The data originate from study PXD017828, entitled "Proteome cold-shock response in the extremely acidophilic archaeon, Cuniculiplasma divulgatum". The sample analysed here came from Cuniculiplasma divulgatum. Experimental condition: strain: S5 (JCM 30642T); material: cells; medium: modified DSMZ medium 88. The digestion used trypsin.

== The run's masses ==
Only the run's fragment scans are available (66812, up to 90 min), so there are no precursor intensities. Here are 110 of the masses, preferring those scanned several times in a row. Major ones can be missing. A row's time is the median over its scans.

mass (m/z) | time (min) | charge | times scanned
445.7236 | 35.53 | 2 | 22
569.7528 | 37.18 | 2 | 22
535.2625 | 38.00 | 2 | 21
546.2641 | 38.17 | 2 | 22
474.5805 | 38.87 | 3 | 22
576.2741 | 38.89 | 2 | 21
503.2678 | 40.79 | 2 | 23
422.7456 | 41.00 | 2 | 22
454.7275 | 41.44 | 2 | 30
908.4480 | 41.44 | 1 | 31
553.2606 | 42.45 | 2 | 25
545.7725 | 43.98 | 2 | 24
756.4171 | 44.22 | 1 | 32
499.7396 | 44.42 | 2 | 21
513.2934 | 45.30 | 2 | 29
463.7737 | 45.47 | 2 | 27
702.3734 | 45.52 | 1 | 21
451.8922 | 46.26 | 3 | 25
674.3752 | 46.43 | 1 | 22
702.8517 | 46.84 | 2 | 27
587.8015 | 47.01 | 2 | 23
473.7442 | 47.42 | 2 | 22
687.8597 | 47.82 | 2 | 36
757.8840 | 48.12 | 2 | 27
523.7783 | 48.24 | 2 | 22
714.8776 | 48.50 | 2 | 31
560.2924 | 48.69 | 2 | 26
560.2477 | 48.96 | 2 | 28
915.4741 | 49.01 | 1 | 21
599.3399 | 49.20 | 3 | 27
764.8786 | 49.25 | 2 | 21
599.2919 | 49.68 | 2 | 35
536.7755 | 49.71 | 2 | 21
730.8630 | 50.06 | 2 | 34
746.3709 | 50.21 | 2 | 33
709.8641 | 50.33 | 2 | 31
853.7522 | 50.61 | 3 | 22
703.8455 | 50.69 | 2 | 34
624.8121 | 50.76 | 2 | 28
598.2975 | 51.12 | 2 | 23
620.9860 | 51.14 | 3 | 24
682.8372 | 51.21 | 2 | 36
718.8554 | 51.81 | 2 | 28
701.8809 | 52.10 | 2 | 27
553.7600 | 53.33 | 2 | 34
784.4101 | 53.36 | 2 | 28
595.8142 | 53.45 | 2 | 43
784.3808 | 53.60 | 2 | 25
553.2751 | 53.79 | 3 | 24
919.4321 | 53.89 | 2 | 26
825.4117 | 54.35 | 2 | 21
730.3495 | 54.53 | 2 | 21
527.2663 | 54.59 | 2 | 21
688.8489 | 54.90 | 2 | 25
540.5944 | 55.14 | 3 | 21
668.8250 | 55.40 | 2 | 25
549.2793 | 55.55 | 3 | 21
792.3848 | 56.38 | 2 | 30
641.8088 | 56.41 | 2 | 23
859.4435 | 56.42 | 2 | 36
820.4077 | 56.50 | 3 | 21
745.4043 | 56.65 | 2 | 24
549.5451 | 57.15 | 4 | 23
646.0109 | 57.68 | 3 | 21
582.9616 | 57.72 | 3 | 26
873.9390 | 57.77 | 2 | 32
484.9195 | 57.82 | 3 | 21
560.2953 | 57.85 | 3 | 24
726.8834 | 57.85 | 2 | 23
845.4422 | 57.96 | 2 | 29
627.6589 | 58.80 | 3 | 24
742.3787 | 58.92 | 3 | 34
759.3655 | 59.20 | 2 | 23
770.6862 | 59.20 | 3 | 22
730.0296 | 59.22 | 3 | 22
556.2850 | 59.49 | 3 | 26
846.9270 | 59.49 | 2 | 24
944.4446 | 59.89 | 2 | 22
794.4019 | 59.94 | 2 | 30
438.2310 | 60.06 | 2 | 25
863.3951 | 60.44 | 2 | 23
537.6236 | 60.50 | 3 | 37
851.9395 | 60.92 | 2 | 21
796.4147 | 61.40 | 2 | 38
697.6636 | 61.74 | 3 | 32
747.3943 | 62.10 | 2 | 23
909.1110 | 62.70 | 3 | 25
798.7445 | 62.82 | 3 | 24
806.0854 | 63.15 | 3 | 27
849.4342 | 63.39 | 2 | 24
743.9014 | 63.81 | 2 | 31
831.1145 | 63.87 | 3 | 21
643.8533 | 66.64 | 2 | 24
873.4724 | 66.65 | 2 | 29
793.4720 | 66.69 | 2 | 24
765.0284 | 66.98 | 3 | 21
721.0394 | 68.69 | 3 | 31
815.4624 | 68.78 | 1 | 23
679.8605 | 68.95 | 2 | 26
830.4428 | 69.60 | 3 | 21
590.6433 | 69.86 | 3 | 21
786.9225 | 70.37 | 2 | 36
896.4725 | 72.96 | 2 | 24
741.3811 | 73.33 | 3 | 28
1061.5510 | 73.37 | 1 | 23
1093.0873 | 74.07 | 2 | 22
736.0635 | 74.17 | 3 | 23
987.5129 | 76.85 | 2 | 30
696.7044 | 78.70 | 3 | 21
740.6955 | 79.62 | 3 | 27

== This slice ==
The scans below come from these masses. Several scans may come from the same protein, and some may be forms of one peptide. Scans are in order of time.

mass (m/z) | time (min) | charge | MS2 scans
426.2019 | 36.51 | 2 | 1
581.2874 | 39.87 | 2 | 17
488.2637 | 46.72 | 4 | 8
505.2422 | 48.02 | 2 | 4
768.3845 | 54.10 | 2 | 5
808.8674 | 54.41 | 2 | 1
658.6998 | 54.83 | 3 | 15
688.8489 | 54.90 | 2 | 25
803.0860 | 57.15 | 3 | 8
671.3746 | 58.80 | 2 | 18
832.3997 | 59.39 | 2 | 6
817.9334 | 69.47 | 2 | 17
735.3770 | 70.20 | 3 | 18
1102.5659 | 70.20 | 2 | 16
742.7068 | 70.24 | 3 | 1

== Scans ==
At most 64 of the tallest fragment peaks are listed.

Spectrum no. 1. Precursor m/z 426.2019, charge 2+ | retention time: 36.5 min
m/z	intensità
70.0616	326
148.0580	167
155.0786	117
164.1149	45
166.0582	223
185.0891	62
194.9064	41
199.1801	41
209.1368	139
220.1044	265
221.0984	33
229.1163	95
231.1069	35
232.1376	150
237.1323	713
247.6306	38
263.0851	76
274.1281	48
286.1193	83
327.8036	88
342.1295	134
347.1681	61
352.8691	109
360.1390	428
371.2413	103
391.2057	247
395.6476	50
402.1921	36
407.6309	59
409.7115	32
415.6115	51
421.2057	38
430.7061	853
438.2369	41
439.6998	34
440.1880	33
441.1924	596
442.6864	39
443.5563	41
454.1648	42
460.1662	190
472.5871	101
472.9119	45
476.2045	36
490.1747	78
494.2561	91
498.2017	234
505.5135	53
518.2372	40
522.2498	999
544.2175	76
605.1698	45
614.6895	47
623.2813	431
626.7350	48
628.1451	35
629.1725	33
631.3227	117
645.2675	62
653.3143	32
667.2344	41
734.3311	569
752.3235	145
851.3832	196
Interpreted peaks: 229.1163: b(2) | 232.1376: y(2) | 347.1681: y(3) | 476.2045: y(4) | 623.2813: y(5) | 752.3235: y(6) | 851.3832: precursor
Possible sequences:
1) VEFEDGR [90%]

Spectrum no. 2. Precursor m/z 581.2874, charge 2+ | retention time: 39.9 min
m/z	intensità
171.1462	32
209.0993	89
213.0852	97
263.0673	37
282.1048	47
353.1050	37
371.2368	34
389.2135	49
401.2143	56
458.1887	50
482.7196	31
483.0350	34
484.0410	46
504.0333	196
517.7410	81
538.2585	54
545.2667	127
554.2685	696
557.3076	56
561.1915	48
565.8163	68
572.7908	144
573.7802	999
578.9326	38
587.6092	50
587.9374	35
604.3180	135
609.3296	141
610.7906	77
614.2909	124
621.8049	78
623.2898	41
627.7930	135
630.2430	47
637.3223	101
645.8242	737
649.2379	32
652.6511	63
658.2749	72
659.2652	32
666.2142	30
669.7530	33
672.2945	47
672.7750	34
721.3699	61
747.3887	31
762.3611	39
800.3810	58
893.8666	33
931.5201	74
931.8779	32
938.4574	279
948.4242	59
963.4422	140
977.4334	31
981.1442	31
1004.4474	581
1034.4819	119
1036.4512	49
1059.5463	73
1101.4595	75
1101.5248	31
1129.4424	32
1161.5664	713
Interpreted peaks: no ion series assigned
Possible sequences: unknown

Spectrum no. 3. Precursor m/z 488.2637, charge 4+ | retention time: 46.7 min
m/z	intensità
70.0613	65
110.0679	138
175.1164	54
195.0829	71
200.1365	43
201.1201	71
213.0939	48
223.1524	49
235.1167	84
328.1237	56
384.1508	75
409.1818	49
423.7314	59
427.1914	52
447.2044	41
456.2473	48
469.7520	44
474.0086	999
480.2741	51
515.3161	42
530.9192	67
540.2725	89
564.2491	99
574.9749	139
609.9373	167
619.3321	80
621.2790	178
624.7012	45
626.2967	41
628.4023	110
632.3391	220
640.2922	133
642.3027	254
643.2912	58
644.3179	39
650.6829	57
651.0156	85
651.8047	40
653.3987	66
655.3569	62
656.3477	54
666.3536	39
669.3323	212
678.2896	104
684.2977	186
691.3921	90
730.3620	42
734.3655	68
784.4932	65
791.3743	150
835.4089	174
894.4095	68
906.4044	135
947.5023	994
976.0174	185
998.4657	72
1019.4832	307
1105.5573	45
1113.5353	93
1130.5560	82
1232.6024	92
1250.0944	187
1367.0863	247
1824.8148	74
Interpreted peaks: no ion series assigned
Possible sequences: no confident match

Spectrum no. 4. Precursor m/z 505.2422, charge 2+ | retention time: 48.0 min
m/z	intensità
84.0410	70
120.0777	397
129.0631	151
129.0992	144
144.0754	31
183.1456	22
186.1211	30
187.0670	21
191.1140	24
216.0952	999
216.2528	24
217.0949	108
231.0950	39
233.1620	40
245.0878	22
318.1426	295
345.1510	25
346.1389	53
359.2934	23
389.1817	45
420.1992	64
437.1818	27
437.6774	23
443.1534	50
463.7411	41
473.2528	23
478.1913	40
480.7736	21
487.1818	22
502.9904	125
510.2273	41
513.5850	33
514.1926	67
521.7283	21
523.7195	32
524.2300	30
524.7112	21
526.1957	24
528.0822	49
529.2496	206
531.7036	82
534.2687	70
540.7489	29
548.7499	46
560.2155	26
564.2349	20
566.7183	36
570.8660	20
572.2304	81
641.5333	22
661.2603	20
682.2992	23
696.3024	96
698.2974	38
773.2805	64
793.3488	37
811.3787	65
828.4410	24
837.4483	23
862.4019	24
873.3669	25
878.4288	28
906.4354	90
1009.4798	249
Interpreted peaks: no ion series assigned
Possible sequences: no confident match

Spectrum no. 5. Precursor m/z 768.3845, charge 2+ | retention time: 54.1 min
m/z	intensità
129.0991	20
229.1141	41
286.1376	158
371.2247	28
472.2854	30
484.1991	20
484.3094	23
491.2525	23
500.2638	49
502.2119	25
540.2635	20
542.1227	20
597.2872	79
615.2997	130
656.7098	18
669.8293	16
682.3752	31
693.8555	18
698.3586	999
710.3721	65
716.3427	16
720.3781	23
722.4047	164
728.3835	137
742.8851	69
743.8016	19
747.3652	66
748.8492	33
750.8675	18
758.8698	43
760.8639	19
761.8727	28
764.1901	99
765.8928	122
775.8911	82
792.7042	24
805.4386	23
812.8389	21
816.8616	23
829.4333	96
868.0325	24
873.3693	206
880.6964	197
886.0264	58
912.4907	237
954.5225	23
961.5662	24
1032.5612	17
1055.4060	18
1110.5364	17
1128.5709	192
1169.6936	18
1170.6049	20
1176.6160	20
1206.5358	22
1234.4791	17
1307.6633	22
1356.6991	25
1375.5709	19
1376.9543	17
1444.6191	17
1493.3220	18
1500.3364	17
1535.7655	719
Interpreted peaks: 229.1141: b(2) | 805.4386: y(7) | 1032.5612: y(9) | 1176.6160: y(11) | 1307.6633: y(12) | 1535.7655: precursor
Possible sequences:
1) VEMGSNLIIDSETK [90%]

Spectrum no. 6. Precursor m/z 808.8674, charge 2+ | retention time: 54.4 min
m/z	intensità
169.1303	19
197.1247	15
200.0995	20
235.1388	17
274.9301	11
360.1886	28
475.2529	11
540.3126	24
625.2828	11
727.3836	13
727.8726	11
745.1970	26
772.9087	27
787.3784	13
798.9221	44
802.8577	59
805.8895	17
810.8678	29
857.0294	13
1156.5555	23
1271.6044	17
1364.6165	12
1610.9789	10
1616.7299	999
Interpreted peaks: 625.2828: y(5) | 1156.5555: y(10) | 1364.6165: b(14) | 1616.7299: precursor
Possible sequences:
1) GTGMGGPGYTIKDEFS [60%]

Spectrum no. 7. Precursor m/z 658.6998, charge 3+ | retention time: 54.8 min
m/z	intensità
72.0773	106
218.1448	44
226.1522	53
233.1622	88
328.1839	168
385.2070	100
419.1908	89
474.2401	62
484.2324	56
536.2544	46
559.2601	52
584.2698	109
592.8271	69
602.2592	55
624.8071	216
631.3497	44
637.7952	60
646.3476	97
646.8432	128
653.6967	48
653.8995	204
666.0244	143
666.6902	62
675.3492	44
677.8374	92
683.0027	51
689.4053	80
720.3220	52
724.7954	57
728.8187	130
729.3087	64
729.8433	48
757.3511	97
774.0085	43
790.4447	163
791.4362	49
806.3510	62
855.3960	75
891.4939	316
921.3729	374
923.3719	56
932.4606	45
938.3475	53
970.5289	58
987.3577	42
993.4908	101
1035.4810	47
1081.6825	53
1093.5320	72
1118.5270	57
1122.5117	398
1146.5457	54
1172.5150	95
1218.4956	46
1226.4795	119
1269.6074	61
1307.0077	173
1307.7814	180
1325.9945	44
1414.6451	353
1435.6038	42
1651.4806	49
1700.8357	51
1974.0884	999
Interpreted peaks: 592.8271: b(12) 2+ | 689.4053: y(7) | 790.4447: y(8) | 891.4939: y(9) | 970.5289: b(10) | 1974.0884: precursor
Possible sequences:
1) ESGTGKPISLITTGGTIVSR [60%]

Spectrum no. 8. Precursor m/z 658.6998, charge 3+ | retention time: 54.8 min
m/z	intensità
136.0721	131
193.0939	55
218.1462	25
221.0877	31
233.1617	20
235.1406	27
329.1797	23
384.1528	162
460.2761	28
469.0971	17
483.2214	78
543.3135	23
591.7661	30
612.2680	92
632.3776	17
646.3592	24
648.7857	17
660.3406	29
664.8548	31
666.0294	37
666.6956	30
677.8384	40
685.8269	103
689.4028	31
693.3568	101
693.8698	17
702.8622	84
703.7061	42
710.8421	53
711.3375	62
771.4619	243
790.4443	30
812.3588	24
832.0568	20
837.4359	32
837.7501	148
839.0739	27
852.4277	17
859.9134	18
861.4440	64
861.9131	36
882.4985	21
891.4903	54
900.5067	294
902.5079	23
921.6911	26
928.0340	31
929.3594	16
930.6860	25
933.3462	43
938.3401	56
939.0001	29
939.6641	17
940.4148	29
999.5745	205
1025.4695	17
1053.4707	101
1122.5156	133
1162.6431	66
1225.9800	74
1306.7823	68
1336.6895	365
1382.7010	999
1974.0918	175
Interpreted peaks: 632.3776: y(6) | 689.4028: y(7) | 790.4443: y(8) | 891.4903: y(9) | 900.5067: b(19) 2+ | 1382.7010: b(15)-NH3 | 1974.0918: precursor
Possible sequences:
1) ESGTGKPISLITTGGTIVSR [90%]

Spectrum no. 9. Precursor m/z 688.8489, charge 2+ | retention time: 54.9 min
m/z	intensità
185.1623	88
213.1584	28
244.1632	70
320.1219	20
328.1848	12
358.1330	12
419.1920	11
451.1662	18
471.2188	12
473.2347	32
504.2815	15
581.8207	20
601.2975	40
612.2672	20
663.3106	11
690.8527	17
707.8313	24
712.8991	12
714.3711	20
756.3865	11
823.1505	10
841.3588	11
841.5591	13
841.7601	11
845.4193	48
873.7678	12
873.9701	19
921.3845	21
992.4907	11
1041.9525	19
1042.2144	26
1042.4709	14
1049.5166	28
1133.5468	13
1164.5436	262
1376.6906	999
Interpreted peaks: 185.1623: a(2) | 213.1584: b(2) | 244.1632: y(2) | 320.1219: internal DGF | 328.1848: b(3) | 358.1330: internal QGGD | 451.1662: internal DGFM | 473.2347: y(5) | 601.2975: y(6) | 663.3106: b(6) | 714.3711: y(7) | 845.4193: y(8) | 992.4907: y(9) | 1049.5166: y(10) | 1133.5468: b(11) | 1164.5436: y(11) | 1376.6906: precursor
Possible sequences:
1) VIDGFMIQGGDPK [99%]

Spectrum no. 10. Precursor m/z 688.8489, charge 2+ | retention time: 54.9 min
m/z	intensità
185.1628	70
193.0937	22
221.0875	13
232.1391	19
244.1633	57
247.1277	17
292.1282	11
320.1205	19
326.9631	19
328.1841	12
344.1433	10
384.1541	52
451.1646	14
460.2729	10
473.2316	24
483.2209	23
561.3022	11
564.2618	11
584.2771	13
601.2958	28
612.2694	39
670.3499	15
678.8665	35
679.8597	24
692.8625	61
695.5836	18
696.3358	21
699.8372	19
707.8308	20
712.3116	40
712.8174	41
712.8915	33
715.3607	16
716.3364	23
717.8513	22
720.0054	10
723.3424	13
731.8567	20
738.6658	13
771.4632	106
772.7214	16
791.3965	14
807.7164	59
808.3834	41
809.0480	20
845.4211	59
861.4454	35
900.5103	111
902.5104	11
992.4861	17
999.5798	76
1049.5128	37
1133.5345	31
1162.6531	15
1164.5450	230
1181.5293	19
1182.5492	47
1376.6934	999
The same precursor as scan 9 and at about the same time. The peaks in common include that scan's b(11), y(2), y(5), y(6), y(8), y(9), y(10) and y(11).
Interpreted peaks: 185.1628: a(2) | 244.1633: y(2) | 328.1841: b(3) | 451.1646: internal DGFM | 473.2316: y(5) | 584.2771: y(6)-NH3 | 601.2958: y(6) | 845.4211: y(8) | 992.4861: y(9) | 1049.5128: y(10) | 1133.5345: b(11) | 1164.5450: y(11) | 1376.6934: precursor
Possible sequences:
1) VIDGFMIQGGDPK [99%]

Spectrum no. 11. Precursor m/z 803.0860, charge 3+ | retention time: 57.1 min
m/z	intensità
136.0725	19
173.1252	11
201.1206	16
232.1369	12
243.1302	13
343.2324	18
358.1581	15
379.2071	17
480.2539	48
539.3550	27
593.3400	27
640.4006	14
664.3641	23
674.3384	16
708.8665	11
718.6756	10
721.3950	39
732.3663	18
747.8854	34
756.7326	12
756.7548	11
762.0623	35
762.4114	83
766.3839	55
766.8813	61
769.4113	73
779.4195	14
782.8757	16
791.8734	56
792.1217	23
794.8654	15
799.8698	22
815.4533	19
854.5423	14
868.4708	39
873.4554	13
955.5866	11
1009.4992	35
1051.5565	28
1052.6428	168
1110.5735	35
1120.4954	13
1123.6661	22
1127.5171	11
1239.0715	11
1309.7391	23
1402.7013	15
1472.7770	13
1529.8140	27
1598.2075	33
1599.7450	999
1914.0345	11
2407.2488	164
Interpreted peaks: 243.1302: b(2) | 769.4113: b(7) | 1051.5565: b(19) 2+ | 2407.2488: precursor
Possible sequences:
1) IEGELLNGMVADFVTVKREMR [25%]
2) GPYASTSNLNISLAGAGTIKDTGAK [10%]

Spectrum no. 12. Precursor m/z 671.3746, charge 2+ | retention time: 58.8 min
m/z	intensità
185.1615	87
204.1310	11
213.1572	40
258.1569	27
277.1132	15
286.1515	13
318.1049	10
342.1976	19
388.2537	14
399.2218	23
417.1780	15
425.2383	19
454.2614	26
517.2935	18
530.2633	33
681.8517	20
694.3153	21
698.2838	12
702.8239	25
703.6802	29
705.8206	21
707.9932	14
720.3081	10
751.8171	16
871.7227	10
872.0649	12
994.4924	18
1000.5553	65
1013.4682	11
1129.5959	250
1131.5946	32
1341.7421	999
Interpreted peaks: 185.1615: a(2) | 204.1310: y(2) | 213.1572: b(2) | 342.1976: b(3) | 388.2537: y(4) | 399.2218: b(4) | 425.2383: internal PVVE | 517.2935: y(5) | 530.2633: b(5) | 1000.5553: y(10) | 1129.5959: y(11) | 1341.7421: precursor
Possible sequences:
1) VIEGMPVVEAIGK [99%]

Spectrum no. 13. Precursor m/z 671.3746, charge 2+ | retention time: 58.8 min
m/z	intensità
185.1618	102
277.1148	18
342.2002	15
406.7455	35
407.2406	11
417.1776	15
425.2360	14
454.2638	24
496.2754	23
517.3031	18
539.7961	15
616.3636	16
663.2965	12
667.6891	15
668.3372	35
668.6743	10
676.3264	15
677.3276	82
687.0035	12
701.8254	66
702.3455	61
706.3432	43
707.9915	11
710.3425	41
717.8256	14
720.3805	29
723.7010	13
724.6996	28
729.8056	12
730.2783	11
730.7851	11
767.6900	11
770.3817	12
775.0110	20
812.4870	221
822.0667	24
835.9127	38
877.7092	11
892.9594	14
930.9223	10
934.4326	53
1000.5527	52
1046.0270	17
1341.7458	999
Same precursor as scan 12 and at about the same time. The peaks in common include scan 12's b(3), y(5) and y(10).
Interpreted peaks: 185.1618: a(2) | 342.2002: b(3) | 406.7455: y(8) 2+ | 517.3031: y(5) | 616.3636: y(6) | 812.4870: y(8) | 1000.5527: y(10) | 1341.7458: precursor
Possible sequences:
1) VIEGMPVVEAIGK [90%]

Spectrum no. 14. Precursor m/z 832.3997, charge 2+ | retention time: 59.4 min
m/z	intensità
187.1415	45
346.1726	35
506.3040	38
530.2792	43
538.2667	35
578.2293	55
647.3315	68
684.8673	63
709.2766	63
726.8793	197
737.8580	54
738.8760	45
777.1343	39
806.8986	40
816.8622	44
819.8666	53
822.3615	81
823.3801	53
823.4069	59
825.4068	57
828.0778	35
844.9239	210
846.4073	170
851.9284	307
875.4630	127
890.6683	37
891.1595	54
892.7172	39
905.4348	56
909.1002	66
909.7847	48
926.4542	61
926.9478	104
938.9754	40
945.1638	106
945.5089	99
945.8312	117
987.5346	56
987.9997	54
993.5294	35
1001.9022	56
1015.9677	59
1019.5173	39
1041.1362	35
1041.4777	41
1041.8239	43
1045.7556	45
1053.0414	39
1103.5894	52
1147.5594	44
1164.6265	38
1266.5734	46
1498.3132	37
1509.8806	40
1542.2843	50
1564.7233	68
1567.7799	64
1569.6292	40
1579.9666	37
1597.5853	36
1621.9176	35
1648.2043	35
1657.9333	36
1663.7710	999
Interpreted peaks: 578.2293: y(4) | 709.2766: y(5) | 822.3615: y(6) | 823.3801: precursor-H2O 2+ | 825.4068: b(8)-NH3 | 1663.7710: precursor
Possible sequences:
1) GIDIENSIIMENC[Carbamidomethyl]R [60%]

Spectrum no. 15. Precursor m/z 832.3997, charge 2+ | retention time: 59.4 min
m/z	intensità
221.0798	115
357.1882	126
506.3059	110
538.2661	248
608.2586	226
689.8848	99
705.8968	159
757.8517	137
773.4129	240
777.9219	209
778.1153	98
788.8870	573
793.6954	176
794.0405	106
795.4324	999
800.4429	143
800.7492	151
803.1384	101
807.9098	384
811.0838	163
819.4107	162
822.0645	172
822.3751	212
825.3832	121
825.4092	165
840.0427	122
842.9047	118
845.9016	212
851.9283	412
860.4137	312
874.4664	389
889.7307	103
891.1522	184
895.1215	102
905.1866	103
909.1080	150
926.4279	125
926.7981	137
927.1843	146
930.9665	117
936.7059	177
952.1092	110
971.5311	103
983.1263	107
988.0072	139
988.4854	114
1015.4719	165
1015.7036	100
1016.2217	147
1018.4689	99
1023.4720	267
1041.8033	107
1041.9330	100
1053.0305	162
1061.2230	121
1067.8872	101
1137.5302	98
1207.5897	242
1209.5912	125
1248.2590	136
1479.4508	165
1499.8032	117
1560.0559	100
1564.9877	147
Interpreted peaks: 822.3751: y(6) | 825.4092: b(8)-NH3
Possible sequences:
1) GIDIENSIIMENC[Carbamidomethyl]R [50%]

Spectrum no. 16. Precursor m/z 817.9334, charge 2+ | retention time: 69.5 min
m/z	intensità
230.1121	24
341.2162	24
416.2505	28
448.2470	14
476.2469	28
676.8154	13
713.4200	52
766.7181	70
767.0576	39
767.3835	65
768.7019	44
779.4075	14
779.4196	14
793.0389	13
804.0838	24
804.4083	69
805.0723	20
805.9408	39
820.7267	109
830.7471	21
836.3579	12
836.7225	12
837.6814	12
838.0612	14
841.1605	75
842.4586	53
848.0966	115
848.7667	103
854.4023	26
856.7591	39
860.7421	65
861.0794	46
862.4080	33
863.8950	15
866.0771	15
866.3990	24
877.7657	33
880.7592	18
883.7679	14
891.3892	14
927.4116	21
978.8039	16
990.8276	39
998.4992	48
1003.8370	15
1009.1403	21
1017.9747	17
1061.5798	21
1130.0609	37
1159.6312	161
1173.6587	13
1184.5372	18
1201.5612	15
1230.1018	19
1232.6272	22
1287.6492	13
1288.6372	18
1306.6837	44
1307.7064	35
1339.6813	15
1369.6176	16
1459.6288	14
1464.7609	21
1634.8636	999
Interpreted peaks: 230.1121: b(3) | 476.2469: b(5) | 1159.6312: y(11) | 1306.6837: y(12) | 1634.8636: precursor
Possible sequences:
1) TGAVFPSLDIGELTSK [60%]

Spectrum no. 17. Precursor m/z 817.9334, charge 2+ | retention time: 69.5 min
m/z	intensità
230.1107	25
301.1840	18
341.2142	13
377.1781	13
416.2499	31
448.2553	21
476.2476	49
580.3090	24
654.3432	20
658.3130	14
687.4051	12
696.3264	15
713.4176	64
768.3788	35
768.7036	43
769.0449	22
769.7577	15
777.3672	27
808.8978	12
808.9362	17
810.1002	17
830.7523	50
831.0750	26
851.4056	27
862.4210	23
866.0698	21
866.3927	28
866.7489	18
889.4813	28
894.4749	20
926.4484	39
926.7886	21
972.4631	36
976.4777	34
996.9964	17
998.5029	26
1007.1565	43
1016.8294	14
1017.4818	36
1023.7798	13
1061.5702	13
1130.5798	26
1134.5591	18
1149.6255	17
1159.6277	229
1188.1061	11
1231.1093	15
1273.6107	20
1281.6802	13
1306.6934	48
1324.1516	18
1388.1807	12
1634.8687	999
Interpreted peaks: 230.1107: b(3) | 448.2553: a(5) | 476.2476: b(5) | 580.3090: y(11) 2+ | 808.9362: precursor-H2O 2+ | 1159.6277: y(11) | 1306.6934: y(12)
Possible sequences:
1) TGAVFPSLDIGELTSK [60%]

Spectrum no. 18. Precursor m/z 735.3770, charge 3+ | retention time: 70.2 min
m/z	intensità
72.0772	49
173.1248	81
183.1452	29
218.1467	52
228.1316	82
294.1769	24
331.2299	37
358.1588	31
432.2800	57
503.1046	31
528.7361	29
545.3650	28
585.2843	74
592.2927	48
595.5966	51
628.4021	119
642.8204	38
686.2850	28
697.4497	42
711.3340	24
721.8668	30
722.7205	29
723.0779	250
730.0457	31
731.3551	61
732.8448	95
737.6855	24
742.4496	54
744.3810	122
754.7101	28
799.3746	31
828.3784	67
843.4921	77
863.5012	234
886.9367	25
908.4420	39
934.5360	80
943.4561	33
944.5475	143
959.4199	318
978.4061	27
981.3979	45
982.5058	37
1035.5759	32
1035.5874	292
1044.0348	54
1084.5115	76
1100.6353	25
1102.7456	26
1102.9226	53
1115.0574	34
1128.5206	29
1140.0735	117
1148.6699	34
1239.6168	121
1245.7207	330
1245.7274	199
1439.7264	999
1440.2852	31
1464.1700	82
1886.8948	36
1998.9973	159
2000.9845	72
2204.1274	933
Interpreted peaks: 218.1467: y(2) | 228.1316: b(2) | 331.2299: y(3) | 358.1588: internal LDE | 432.2800: y(4) | 545.3650: y(5) | 585.2843: b(5) | 828.3784: b(7) | 863.5012: y(8) | 934.5360: y(9) | 959.4199: b(8) | 1035.5874: y(10) | 1044.0348: y(19)-H2O 2+ | 1148.6699: y(11) | 1245.7207: y(12) | 2204.1274: precursor
Possible sequences:
1) VQLDEENMPITAGNFITLAK [99%]

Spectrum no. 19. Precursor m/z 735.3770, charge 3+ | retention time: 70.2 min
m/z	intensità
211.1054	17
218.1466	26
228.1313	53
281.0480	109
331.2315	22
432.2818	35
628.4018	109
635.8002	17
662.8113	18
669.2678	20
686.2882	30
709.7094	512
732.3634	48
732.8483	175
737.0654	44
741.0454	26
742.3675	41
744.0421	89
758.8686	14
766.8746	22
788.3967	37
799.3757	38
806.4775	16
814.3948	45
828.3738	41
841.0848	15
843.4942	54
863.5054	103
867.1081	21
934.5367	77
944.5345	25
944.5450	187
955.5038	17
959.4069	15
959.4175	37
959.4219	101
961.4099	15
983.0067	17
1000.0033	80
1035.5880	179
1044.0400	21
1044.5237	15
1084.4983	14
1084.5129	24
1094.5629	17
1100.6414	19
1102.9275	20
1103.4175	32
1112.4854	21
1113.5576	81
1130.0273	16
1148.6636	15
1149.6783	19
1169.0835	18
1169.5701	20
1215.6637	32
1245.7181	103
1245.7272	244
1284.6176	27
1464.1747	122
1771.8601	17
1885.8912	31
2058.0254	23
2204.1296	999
The same precursor as scan 18 and at about the same time. Recurring here: that scan's y(2), y(3), y(4), y(8), y(9), y(10), y(11) and y(12).
Interpreted peaks: 211.1054: b(2)-NH3 | 218.1466: y(2) | 228.1313: b(2) | 331.2315: y(3) | 432.2818: y(4) | 806.4775: y(7) | 828.3738: b(7) | 863.5054: y(8) | 934.5367: y(9) | 959.4175: b(8) | 1035.5880: y(10) | 1044.0400: y(19)-H2O 2+ | 1044.5237: y(19)-NH3 2+ | 1148.6636: y(11) | 1169.5701: b(10) | 1245.7181: y(12) | 2058.0254: b(19) | 2204.1296: precursor
Possible sequences:
1) VQLDEENMPITAGNFITLAK [99%]

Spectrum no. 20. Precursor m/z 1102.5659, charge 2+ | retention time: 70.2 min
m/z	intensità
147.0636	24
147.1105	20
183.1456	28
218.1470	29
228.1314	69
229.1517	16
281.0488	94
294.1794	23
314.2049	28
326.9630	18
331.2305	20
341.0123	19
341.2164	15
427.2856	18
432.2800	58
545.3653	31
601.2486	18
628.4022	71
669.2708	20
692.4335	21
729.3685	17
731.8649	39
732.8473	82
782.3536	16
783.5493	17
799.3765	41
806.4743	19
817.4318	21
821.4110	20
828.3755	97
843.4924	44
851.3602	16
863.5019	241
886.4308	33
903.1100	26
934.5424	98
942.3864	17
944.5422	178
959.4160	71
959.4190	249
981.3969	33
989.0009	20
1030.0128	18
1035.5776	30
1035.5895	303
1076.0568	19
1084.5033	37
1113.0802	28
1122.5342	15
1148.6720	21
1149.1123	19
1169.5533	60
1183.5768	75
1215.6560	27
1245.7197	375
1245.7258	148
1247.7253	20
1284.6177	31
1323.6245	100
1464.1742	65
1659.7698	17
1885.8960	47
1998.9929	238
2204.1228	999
The same neutral mass as scan 18, at another charge and at about the same time. Recurring here: scan 18's y(3), y(4), y(5), y(8), y(9), y(10), y(11) and y(12).
Interpreted peaks: 147.1105: y(1) | 218.1470: y(2) | 228.1314: b(2) | 314.2049: y(3)-NH3 | 331.2305: y(3) | 341.2164: b(3) | 432.2800: y(4) | 545.3653: y(5) | 692.4335: y(6) | 806.4743: y(7) | 828.3755: b(7) | 863.5019: y(8) | 934.5424: y(9) | 942.3864: b(8)-NH3 | 959.4160: b(8) | 989.0009: y(18) 2+ | 1035.5776: y(10) | 1148.6720: y(11) | 1169.5533: b(10) | 1245.7197: y(12) | 1323.6245: b(12)-H2O | 1659.7698: b(15) | 2204.1228: precursor
Possible sequences:
1) VQLDEENMPITAGNFITLAK [99%]

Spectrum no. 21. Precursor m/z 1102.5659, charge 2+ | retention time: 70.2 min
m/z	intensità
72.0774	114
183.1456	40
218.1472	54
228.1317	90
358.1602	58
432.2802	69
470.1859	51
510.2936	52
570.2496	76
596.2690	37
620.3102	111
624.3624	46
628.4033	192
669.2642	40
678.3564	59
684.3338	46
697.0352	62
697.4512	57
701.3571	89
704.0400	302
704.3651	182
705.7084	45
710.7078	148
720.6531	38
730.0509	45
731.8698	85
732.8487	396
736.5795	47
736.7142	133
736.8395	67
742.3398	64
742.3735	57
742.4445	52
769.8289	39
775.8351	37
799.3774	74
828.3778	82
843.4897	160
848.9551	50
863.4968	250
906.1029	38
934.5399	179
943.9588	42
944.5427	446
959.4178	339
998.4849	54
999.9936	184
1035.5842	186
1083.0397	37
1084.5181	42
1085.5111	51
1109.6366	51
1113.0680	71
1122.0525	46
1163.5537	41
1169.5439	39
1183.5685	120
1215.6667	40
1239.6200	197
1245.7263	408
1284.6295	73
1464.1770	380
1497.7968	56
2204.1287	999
The same precursor as scan 20 and at about the same time. Shared peaks include that scan's b(8), b(10), y(2), y(4), y(8), y(9), y(10) and y(12).
Interpreted peaks: 218.1472: y(2) | 228.1317: b(2) | 358.1602: internal LDE | 432.2802: y(4) | 828.3778: b(7) | 863.4968: y(8) | 934.5399: y(9) | 959.4178: b(8) | 1035.5842: y(10) | 1169.5439: b(10) | 1245.7263: y(12) | 2204.1287: precursor
Possible sequences:
1) VQLDEENMPITAGNFITLAK [90%]

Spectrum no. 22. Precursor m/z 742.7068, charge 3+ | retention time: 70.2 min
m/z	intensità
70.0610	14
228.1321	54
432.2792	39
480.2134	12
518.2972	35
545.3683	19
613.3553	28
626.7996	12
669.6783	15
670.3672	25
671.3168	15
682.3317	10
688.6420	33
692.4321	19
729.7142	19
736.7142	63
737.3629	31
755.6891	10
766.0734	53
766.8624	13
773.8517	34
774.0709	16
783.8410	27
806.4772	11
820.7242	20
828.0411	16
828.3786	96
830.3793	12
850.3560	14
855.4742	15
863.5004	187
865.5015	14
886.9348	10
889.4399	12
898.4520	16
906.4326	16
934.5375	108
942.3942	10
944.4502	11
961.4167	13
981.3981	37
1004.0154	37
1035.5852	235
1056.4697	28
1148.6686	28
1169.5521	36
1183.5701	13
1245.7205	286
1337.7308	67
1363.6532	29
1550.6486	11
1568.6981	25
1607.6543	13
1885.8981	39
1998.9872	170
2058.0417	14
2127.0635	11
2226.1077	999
Against scan 20, the neutral mass is about 21.98 Da heavier. Shared peaks include that scan's y(5), y(6), y(7), y(8), y(9), y(10), y(11) and y(12). Shifted by that mass: scan 20's b(7) to 850.3560, b(8) to 981.3981.
Interpreted peaks: 228.1321: b(2) | 432.2792: y(4) | 518.2972: y(10) 2+ | 545.3683: y(5) | 692.4321: y(6) | 806.4772: y(7) | 850.3560: b(7) | 863.5004: y(8) | 934.5375: y(9) | 981.3981: b(8) | 1035.5852: y(10) | 1148.6686: y(11) | 1245.7205: y(12) | 1885.8981: y(17) | 1998.9872: y(18) | 2226.1077: precursor
Possible sequences:
1) VQLDEENMPITAGNFITLAK with a sodium ion in place of a proton (+21.982 Da) (unlocalised) [90%]

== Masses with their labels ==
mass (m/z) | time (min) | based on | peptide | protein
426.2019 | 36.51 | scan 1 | VEFEDGR | Glucose-1-phosphate thymidylyltransferase (A0A1N5SZX6)
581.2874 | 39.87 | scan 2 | not assigned | -
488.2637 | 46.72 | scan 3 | not assigned | -
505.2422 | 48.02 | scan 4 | not assigned | -
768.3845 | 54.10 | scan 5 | VEMGSNLIIDSETK | Glucose-1-phosphate thymidylyltransferase (A0A1N5SZX6)
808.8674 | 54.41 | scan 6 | GTGMGGPGYTIKDEFS (uncertain) | peptidylprolyl isomerase (A0A1R4A7M1), if the peptide is right
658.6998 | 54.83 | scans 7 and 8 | ESGTGKPISLITTGGTIVSR | gatD
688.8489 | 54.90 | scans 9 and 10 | VIDGFMIQGGDPK | peptidylprolyl isomerase (A0A1R4A7M1)
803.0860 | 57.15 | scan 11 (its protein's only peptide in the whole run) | IEGELLNGMVADFVTVKREMR (only a guess) | 6-pyruvoyl-tetrahydropterin synthase (A0A1N5T1Z0), if the peptide is right (rests on one peptide)
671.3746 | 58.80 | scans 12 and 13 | VIEGMPVVEAIGK | peptidylprolyl isomerase (A0A1R4A7M1)
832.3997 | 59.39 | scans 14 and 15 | GIDIENSIIMENC[Carbamidomethyl]R (uncertain) | Glucose-1-phosphate thymidylyltransferase (A0A1N5SZX6), if the peptide is right
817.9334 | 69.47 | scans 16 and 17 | TGAVFPSLDIGELTSK (uncertain) | gatD, if the peptide is right
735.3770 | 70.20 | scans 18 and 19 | VQLDEENMPITAGNFITLAK | peptidylprolyl isomerase (A0A1R4A7M1)
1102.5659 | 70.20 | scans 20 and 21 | VQLDEENMPITAGNFITLAK | peptidylprolyl isomerase (A0A1R4A7M1)
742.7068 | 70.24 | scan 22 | VQLDEENMPITAGNFITLAK and a sodium ion in place of a proton (+21.982 Da), position not fixed by the fragments | peptidylprolyl isomerase (A0A1R4A7M1)

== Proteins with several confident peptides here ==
- Scans 1 and 5: 2 peptides of Glucose-1-phosphate thymidylyltransferase (CPM_0387, A0A1N5SZX6). These scans cover residues 253-266 and 312-318 of its 353 residues. Scans 14 and 15 may belong here too.
- Scans 9, 10, 12, 13, 18, 19, 20, 21 and 22: 3 peptides of peptidylprolyl isomerase (CPM_1142, A0A1R4A7M1). These scans cover residues 15-34, 46-58 and 118-130 of its 151 residues. Scan 6 may belong here too.